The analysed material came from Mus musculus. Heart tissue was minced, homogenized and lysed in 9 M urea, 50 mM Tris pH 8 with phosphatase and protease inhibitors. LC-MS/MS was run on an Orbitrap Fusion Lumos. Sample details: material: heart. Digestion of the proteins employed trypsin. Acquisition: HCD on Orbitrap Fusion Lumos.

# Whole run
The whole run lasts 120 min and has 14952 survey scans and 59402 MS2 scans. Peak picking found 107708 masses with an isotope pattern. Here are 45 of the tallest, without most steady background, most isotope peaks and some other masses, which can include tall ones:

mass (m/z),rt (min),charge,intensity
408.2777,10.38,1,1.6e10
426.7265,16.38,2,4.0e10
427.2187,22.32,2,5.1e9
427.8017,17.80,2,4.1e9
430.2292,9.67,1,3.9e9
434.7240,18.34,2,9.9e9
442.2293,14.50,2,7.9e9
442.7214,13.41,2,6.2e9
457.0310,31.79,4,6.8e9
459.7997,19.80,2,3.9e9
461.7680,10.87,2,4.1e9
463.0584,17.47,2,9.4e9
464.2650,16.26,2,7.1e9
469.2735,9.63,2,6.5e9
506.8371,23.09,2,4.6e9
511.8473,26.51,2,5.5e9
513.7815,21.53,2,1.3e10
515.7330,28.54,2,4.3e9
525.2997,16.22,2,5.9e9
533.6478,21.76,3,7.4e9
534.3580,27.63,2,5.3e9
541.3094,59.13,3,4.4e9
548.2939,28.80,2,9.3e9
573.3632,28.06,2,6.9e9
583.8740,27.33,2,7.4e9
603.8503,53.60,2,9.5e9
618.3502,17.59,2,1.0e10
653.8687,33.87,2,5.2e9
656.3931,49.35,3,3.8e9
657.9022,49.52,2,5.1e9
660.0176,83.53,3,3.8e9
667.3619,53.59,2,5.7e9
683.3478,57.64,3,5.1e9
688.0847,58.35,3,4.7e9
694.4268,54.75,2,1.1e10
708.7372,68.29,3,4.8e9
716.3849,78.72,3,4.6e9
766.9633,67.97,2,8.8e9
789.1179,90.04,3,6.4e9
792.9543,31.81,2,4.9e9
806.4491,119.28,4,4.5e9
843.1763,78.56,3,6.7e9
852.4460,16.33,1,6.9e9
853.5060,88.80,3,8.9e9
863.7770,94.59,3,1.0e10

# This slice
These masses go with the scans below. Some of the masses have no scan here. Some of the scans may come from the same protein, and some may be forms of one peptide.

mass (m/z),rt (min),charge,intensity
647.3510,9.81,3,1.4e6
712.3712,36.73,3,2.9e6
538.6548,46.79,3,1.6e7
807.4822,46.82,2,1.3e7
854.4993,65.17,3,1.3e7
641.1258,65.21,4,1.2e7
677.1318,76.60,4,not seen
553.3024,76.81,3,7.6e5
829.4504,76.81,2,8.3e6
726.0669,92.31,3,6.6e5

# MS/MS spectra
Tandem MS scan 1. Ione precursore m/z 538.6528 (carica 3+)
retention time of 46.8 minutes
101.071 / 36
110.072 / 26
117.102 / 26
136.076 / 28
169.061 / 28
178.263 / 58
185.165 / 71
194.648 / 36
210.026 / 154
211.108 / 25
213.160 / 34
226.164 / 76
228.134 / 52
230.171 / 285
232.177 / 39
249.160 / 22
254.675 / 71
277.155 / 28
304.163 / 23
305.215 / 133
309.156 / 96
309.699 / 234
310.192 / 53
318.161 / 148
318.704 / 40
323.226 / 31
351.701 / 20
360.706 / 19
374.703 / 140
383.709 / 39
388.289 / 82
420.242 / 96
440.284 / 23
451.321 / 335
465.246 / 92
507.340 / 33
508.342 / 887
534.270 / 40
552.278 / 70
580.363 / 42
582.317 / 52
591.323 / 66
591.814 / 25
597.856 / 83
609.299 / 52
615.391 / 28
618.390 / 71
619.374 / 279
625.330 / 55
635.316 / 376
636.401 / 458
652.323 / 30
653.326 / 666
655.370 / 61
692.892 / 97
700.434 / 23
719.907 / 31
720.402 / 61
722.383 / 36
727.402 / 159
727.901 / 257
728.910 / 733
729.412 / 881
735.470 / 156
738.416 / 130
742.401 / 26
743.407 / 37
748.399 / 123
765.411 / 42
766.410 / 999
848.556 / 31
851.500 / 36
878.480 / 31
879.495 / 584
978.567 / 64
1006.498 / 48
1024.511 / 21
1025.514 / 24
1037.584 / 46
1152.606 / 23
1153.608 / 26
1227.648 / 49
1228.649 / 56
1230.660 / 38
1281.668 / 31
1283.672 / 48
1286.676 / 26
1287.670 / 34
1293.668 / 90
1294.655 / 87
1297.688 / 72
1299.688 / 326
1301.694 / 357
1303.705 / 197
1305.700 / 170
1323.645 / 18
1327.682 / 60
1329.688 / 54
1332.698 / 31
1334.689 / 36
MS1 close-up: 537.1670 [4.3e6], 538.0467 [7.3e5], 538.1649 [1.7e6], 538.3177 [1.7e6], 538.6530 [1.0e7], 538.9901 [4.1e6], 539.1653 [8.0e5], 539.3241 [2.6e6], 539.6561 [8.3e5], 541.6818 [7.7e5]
Putative IDs: {"(+304.21)-C(+57.02)STILVQGK(+304.21)": 0.90}
Source protein: Sodium/potassium-transporting ATPase subunit alpha-2 (Atp1a2, Q6PIE5)
What each peak is: y(1) = 451.32 | y(1)++ = 226.16 | y(2) = 508.34 | y(2)++ = 254.68 | y(3) = 636.40 | y(3)++ = 318.70 | y(4) = 735.47 | y(5) = 848.56 | b(1) = 465.25 | b(2) = 552.28 | b(3) = 653.33 | b(4) = 766.41 | b(5) = 879.50 | b(6) = 978.57 | y(3)-H2O = 618.39 | y(3)-NH3 = 619.37 | y(3)-NH3++ = 310.19 | b(2)-H2O = 534.27 | b(3)-H2O = 635.32 | b(4)-H2O = 748.40 | a(3) = 625.33 | a(4) = 738.42 | a(5) = 851.50 | int LV-CO = 185.17 | int LV = 213.16 | int VQ = 228.13 | immonium Q = 101.07 | cleaved tag = 305.22

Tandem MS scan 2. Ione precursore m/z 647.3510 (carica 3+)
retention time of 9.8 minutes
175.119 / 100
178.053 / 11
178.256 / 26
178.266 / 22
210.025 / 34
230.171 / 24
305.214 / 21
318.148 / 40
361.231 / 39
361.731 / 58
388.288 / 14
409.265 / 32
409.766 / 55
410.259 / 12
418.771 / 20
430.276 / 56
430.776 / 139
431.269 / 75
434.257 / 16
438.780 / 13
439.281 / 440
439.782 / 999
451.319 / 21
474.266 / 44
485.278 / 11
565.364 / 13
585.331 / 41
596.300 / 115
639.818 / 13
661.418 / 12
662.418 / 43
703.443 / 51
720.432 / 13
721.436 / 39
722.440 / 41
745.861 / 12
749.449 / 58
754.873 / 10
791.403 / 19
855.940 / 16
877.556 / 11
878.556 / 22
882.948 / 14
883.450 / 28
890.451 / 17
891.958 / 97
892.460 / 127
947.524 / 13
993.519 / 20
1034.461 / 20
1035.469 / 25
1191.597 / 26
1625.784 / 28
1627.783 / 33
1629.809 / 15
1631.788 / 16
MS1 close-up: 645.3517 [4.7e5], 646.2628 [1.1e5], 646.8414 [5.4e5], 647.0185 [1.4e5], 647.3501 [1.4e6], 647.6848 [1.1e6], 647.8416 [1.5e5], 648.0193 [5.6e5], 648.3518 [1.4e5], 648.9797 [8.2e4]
Putative IDs: {"K(+304.21)RNEDEDSPNK(+304.21)": 0.80, "(+304.21)-KRNEDEDSPNK(+304.21)": 0.10}
Source protein: Large ribosomal subunit protein eL31 (Rpl31, P62900)
What each peak is under the best match: y(1) = 451.32 | y(2) = 565.36 | y(3) = 662.42 | y(4) = 749.45 | y(6) = 993.52 | b(5) = 947.52 | b(5)++ = 474.27 | b(7) = 1191.60 | b(7)++ = 596.30 | b(8)++ = 639.82 | y(10)-NH3++ = 745.86 | cleaved tag = 305.21

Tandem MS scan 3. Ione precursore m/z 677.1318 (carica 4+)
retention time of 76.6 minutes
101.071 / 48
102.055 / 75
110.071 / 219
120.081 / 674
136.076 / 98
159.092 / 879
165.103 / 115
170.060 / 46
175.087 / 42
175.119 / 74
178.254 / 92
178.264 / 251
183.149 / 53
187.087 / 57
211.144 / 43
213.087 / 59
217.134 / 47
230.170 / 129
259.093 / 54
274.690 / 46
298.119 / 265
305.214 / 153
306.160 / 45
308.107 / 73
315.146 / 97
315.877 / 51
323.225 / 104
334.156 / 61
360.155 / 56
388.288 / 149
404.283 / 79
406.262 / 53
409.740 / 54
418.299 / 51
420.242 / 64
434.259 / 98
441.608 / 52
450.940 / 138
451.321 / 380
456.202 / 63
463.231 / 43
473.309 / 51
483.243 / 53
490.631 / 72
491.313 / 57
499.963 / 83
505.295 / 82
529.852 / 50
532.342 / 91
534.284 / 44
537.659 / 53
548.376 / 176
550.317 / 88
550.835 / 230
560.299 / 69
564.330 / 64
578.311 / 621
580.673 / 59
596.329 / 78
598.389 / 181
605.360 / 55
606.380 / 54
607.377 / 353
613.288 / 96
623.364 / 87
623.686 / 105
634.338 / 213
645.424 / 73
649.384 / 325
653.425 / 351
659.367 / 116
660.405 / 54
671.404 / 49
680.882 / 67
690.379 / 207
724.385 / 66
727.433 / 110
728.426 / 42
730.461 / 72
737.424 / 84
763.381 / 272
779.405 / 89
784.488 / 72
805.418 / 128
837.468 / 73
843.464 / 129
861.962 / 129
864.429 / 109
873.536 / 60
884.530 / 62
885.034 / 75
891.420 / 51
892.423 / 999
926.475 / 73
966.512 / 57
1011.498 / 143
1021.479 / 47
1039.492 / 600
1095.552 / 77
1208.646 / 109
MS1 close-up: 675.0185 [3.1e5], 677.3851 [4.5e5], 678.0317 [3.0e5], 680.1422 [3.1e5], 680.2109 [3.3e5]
Putative IDs: {"(+304.21)-TFK(+304.21)DLHFLEELQLGHNR": 0.99}
Source protein: Insulin-like growth factor-binding protein complex acid labile subunit (Igfals, P70389)
What each peak is: y(1) = 175.12 | y(4) = 483.24 | y(5) = 596.33 | y(6) = 724.39 | y(7) = 837.47 | y(8) = 966.51 | y(9) = 1095.55 | y(10) = 1208.65 | b(1) = 406.26 | b(4)++ = 550.84 | b(5)++ = 607.38 | b(6)+++ = 450.94 | b(7)+++ = 499.96 | b(8)+++ = 537.66 | b(9)+++ = 580.67 | b(10)+++ = 623.69 | immonium Q = 101.07 | immonium E = 102.06 | immonium H = 110.07 | immonium F = 120.08 | cleaved tag = 305.21

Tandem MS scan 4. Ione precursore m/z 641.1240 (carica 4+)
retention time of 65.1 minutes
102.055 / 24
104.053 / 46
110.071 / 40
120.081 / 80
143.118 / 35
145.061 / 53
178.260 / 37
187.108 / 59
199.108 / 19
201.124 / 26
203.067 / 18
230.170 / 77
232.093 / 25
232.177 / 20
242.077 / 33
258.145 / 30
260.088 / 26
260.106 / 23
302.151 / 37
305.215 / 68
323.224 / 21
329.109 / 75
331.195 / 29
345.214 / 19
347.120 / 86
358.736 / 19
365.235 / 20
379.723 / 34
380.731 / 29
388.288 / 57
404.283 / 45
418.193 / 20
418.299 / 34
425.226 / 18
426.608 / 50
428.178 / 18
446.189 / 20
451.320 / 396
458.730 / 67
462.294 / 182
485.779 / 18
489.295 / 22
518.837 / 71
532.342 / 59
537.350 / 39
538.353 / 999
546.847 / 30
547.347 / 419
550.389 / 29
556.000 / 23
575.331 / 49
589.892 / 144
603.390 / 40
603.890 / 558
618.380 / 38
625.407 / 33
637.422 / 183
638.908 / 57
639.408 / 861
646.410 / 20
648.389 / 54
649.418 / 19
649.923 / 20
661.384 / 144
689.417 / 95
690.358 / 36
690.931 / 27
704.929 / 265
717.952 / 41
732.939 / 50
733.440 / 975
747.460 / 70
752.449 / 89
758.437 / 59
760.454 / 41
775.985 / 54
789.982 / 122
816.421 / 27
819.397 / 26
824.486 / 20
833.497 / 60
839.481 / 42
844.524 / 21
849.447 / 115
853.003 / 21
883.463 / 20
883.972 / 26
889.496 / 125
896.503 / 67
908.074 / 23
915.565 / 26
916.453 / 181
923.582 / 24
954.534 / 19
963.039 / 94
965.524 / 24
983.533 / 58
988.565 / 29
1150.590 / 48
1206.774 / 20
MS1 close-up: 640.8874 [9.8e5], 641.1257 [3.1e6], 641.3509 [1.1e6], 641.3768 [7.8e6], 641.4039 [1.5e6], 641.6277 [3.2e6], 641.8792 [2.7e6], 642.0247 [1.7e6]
Putative IDs: {"(+304.21)-K(+304.21)ADIGIAMGISGSDVSK(+304.21)": 0.99}
Source protein: Sodium/potassium-transporting ATPase subunit alpha-2 (Atp1a2, Q6PIE5)
What each peak is: y(1) = 451.32 | y(2) = 538.35 | y(3) = 637.42 | y(4) = 752.45 | y(5) = 839.48 | y(6) = 896.50 | y(7) = 983.53 | b(3) = 923.58 | b(3)++ = 462.29 | b(4)++ = 518.84 | b(5)++ = 547.35 | b(6) = 1206.77 | b(6)++ = 603.89 | b(7)++ = 639.41 | b(8)++ = 704.93 | b(9)++ = 733.44 | b(10)++ = 789.98 | b(11)++ = 833.50 | b(14)++ = 963.04 | y(7)-H2O = 965.52 | b(11)-H2O++ = 824.49 | b(12)-H2O++ = 853.00 | int SG = 145.06 | int VS = 187.11 | int IS = 201.12 | int SD = 203.07 | int SGS = 232.09 | int GSD-H2O = 242.08 | int GIS = 258.15 | int GSD = 260.09 | int AMG = 260.11 | int SGSD = 347.12 | immonium M = 104.05 | cleaved tag = 305.22

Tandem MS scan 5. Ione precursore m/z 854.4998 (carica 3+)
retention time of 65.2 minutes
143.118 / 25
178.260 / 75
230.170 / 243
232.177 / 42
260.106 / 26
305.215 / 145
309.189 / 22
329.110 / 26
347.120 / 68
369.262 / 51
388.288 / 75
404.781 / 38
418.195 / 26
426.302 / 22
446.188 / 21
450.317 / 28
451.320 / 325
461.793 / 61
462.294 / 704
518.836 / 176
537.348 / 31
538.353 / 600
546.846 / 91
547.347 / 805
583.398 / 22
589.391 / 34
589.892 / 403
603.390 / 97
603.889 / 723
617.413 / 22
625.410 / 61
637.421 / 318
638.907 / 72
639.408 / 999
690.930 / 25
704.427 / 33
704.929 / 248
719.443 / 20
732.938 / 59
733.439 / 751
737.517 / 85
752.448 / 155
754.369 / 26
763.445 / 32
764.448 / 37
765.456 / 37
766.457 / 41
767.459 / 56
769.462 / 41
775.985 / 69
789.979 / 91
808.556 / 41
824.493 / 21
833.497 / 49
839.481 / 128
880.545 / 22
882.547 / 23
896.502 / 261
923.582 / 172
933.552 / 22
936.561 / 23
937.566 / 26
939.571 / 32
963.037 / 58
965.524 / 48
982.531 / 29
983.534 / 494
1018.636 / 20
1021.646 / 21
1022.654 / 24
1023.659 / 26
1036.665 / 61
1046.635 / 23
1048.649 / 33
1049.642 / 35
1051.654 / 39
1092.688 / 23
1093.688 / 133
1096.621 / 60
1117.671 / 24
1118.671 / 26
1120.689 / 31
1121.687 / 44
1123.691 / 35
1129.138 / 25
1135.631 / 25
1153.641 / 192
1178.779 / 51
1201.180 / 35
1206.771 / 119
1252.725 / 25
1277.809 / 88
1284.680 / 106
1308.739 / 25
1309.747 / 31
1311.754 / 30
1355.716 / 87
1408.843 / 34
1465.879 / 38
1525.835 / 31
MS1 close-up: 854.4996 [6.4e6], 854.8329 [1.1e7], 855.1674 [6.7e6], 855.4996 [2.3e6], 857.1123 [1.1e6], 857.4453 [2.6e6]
The same neutral mass as scan 4, at another charge and at about the same time. Shared peaks include that scan's b(14)++, y(1), y(2), y(3), y(4), y(5), y(6) and y(7).
Putative IDs: {"(+304.21)-K(+304.21)ADIGIAMGISGSDVSK(+304.21)": 0.99}
Source protein: Sodium/potassium-transporting ATPase subunit alpha-2 (Atp1a2, Q6PIE5)
What each peak is: y(1) = 451.32 | y(2) = 538.35 | y(3) = 637.42 | y(4) = 752.45 | y(5) = 839.48 | y(6) = 896.50 | y(7) = 983.53 | y(8) = 1096.62 | y(9) = 1153.64 | y(10) = 1284.68 | y(11) = 1355.72 | y(13) = 1525.84 | b(1) = 737.52 | b(1)++ = 369.26 | b(2) = 808.56 | b(2)++ = 404.78 | b(3) = 923.58 | b(3)++ = 462.29 | b(4) = 1036.67 | b(4)++ = 518.84 | b(5) = 1093.69 | b(5)++ = 547.35 | b(6) = 1206.77 | b(6)++ = 603.89 | b(7) = 1277.81 | b(7)++ = 639.41 | b(8) = 1408.84 | b(8)++ = 704.93 | b(9) = 1465.88 | b(9)++ = 733.44 | b(10)++ = 789.98 | b(11)++ = 833.50 | b(14)++ = 963.04 | y(7)-H2O = 965.52 | y(9)-H2O = 1135.63 | b(11)-H2O++ = 824.49 | a(6) = 1178.78 | int AMG = 260.11 | int SGSD = 347.12 | cleaved tag = 305.22

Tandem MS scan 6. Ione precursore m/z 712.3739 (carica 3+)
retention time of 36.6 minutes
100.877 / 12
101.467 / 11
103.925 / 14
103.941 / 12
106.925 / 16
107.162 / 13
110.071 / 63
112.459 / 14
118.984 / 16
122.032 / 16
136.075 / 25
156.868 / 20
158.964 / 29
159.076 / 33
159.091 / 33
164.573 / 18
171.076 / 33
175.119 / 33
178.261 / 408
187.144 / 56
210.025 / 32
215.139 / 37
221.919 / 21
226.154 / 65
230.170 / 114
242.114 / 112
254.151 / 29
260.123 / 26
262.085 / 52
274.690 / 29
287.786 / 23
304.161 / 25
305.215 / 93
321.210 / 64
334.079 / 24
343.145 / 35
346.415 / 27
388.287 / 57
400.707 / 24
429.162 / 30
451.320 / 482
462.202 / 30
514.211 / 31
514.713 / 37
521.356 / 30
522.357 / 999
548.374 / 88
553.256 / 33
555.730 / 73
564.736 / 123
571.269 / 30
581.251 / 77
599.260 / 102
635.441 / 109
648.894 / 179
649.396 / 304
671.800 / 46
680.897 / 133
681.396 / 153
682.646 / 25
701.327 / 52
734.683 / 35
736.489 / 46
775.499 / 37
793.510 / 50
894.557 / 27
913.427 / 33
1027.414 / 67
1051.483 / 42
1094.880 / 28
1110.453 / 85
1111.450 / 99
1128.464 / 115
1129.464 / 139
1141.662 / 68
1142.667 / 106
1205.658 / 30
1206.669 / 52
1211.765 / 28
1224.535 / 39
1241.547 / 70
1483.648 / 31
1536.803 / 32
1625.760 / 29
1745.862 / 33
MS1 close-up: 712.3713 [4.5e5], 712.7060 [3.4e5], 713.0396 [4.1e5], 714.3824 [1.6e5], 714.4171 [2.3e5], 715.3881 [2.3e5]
Putative IDs: {"C(+57.02)TVTHPESDTLTGTIAK(+304.21)": 0.99}
Source protein: Ig-like domain-containing protein (Q9DCD9)
What each peak is: y(1) = 451.32 | y(2) = 522.36 | y(3) = 635.44 | y(4) = 736.49 | y(5) = 793.51 | y(6) = 894.56 | b(2) = 262.09 | b(4) = 462.20 | b(5) = 599.26 | b(9) = 1027.41 | b(9)++ = 514.21 | b(10) = 1128.46 | b(10)++ = 564.74 | b(11) = 1241.55 | b(12)++ = 671.80 | y(5)-H2O = 775.50 | b(3)-H2O = 343.15 | b(5)-H2O = 581.25 | b(10)-H2O = 1110.45 | b(10)-H2O++ = 555.73 | a(5) = 571.27 | int TG = 159.08 | int TL-CO = 187.14 | int TL = 215.14 | int TGT-H2O = 242.11 | int TGT = 260.12 | int PESD = 429.16 | immonium H = 110.07 | cleaved tag = 305.22 | b(9)++ 13C = 514.71 | b(10)-H2O 13C = 1111.45 | b(10) 13C = 1129.46

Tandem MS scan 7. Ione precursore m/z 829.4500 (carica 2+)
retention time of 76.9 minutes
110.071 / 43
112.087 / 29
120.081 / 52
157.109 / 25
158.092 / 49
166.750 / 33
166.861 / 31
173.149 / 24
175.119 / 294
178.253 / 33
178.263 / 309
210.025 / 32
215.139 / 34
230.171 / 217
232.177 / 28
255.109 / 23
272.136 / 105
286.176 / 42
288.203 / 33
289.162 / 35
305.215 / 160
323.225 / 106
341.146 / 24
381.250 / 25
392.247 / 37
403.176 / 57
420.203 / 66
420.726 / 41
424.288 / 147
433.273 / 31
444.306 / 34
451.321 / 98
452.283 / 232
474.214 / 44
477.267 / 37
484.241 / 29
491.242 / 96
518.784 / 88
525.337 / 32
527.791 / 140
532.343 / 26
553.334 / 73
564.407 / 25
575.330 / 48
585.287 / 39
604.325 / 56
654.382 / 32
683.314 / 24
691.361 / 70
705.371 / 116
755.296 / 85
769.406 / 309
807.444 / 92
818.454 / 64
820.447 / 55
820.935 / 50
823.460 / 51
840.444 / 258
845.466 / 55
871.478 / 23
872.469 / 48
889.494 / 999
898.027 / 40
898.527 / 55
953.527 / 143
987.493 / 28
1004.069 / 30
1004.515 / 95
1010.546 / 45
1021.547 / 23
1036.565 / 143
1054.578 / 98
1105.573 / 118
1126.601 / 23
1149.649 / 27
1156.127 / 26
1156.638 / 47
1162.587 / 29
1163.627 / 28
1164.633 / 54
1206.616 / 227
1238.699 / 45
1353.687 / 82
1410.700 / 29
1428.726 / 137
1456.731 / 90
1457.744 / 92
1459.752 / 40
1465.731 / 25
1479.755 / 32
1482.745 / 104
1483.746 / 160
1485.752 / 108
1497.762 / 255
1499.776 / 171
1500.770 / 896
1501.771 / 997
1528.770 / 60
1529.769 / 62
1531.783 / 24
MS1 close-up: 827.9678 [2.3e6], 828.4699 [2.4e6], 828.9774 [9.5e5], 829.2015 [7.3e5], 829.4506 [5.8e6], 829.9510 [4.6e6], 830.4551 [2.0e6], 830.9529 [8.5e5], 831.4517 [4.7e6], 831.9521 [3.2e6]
Putative IDs: {"(+304.21)-FTTDAITLAMNR": 0.99}
Source protein: Proteasome subunit beta (Psmb9, A0A0R4J256)
What each peak is: y(1) = 175.12 | y(2) = 289.16 | y(3) = 420.20 | y(4) = 491.24 | y(5) = 604.33 | y(6) = 705.37 | y(7) = 818.45 | y(8) = 889.49 | y(9) = 1004.52 | y(10) = 1105.57 | y(11) = 1206.62 | b(1) = 452.28 | b(2) = 553.33 | b(3) = 654.38 | b(4) = 769.41 | b(5) = 840.44 | b(6) = 953.53 | b(7) = 1054.58 | b(9) = 1238.70 | y(1)-H2O = 157.11 | y(1)-NH3 = 158.09 | y(2)-NH3 = 272.14 | y(3)-NH3 = 403.18 | y(4)-NH3 = 474.21 | y(8)-H2O = 871.48 | y(8)-NH3 = 872.47 | y(9)-NH3 = 987.49 | b(7)-H2O = 1036.57 | b(8)-H2O = 1149.65 | a(1) = 424.29 | a(2) = 525.34 | parent-H2O++ = 820.45 | parent-NH3++ = 820.94 | int IT = 215.14 | int AIT = 286.18 | immonium R-NH3 = 112.09 | immonium F = 120.08 | cleaved tag = 305.22

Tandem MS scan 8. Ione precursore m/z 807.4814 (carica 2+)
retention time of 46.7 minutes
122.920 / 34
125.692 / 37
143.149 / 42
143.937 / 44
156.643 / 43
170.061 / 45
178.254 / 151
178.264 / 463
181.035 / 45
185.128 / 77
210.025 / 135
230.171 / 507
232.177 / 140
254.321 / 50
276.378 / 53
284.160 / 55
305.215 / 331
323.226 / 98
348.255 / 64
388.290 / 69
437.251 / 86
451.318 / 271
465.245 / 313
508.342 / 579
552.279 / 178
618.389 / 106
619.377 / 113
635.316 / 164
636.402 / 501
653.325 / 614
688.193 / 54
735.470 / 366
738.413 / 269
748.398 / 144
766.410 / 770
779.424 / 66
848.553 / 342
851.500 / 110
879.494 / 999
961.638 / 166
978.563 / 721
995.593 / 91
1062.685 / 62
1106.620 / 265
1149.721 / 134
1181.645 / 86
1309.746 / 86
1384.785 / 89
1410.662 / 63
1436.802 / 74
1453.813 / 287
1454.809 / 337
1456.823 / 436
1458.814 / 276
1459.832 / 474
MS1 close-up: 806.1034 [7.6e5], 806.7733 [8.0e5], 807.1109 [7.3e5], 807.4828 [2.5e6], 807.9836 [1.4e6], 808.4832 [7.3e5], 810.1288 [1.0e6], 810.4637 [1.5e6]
Same neutral mass as scan 1, at another charge and at about the same time. Recurring here: scan 1's b(4), b(5), b(6), y(1), y(2), y(3), y(4) and y(5).
Putative IDs: {"(+304.21)-C(+57.02)STILVQGK(+304.21)": 0.99}
Source protein: Sodium/potassium-transporting ATPase subunit alpha-2 (Atp1a2, Q6PIE5)
What each peak is: y(1) = 451.32 | y(2) = 508.34 | y(3) = 636.40 | y(4) = 735.47 | y(5) = 848.55 | y(6) = 961.64 | y(7) = 1062.69 | y(8) = 1149.72 | b(1) = 465.25 | b(2) = 552.28 | b(3) = 653.33 | b(4) = 766.41 | b(5) = 879.49 | b(6) = 978.56 | b(7) = 1106.62 | y(3)-H2O = 618.39 | y(3)-NH3 = 619.38 | b(3)-H2O = 635.32 | b(4)-H2O = 748.40 | a(1) = 437.25 | a(4) = 738.41 | a(5) = 851.50 | cleaved tag = 305.22

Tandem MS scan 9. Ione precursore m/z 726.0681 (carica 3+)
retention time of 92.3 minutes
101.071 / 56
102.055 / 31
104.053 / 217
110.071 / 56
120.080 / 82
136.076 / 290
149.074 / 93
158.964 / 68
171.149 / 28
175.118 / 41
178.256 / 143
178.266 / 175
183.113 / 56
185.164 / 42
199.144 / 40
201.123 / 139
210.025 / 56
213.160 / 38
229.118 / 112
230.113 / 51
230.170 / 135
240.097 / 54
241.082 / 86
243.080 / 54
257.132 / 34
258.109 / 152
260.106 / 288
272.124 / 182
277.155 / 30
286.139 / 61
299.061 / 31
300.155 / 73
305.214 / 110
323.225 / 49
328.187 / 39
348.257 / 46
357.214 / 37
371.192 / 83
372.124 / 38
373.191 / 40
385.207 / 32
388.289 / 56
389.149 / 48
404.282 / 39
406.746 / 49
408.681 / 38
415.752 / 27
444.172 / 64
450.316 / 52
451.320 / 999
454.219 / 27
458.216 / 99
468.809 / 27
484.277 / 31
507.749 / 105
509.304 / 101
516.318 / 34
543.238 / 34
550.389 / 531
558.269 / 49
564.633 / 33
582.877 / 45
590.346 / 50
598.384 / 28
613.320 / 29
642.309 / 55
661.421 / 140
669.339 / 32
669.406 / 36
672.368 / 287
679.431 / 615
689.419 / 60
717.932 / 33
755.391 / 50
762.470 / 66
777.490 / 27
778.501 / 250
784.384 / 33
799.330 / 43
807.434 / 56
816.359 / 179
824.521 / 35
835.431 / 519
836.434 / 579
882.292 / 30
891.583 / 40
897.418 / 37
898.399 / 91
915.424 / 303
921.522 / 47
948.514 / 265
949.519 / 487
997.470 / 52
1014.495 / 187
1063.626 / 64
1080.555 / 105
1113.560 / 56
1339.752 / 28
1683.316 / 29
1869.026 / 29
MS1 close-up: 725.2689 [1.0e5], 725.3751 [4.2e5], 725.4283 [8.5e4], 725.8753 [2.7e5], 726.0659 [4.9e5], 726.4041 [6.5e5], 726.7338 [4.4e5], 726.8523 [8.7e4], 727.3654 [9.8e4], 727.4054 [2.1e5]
Putative IDs: {"MQINAEEVVVGDLVEVK(+304.21)": 0.99}
Source protein: Sodium/potassium-transporting ATPase subunit alpha-2 (Atp1a2, Q6PIE5)
What each peak is: y(1) = 451.32 | y(2) = 550.39 | y(3) = 679.43 | y(4) = 778.50 | y(5) = 891.58 | y(7) = 1063.63 | b(2) = 260.11 | b(3) = 373.19 | b(5) = 558.27 | b(7) = 816.36 | b(8) = 915.42 | b(9) = 1014.50 | b(10) = 1113.56 | y(3)-H2O = 661.42 | b(2)-NH3 = 243.08 | b(7)-NH3 = 799.33 | b(8)-H2O = 897.42 | b(8)-NH3 = 898.40 | b(9)-NH3 = 997.47 | int VGD = 272.12 | int GDL = 286.14 | int EVV = 328.19 | int VVGD = 371.19 | int VGDL = 385.21 | int NAEE = 444.17 | immonium Q = 101.07 | immonium E = 102.06 | immonium M = 104.05 | cleaved tag = 305.21

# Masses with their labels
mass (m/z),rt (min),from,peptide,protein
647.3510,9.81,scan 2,K(+304.21)RNEDEDSPNK(+304.21) (site uncertain),Rpl31
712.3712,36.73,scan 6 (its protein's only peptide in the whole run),C(+57.02)TVTHPESDTLTGTIAK(+304.21),Ig-like domain-containing protein (Q9DCD9) (rests on one peptide)
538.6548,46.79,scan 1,(+304.21)-C(+57.02)STILVQGK(+304.21),Atp1a2
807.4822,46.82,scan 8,(+304.21)-C(+57.02)STILVQGK(+304.21),Atp1a2
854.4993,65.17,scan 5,(+304.21)-K(+304.21)ADIGIAMGISGSDVSK(+304.21),Atp1a2
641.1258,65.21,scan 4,(+304.21)-K(+304.21)ADIGIAMGISGSDVSK(+304.21),Atp1a2
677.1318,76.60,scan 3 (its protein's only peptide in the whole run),(+304.21)-TFK(+304.21)DLHFLEELQLGHNR,Igfals (rests on one peptide)
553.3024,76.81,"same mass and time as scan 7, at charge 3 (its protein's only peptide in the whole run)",(+304.21)-FTTDAITLAMNR,Psmb9 (rests on one peptide)
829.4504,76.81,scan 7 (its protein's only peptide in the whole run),(+304.21)-FTTDAITLAMNR,Psmb9 (rests on one peptide)
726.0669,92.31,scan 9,MQINAEEVVVGDLVEVK(+304.21),Atp1a2

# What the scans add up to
- Scans 1, 4, 5, 8 and 9: 3 peptides of Sodium/potassium-transporting ATPase subunit alpha-2 (Atp1a2, Q6PIE5). These scans cover residues 176-192, 515-523 and 724-740 of its 1020 residues.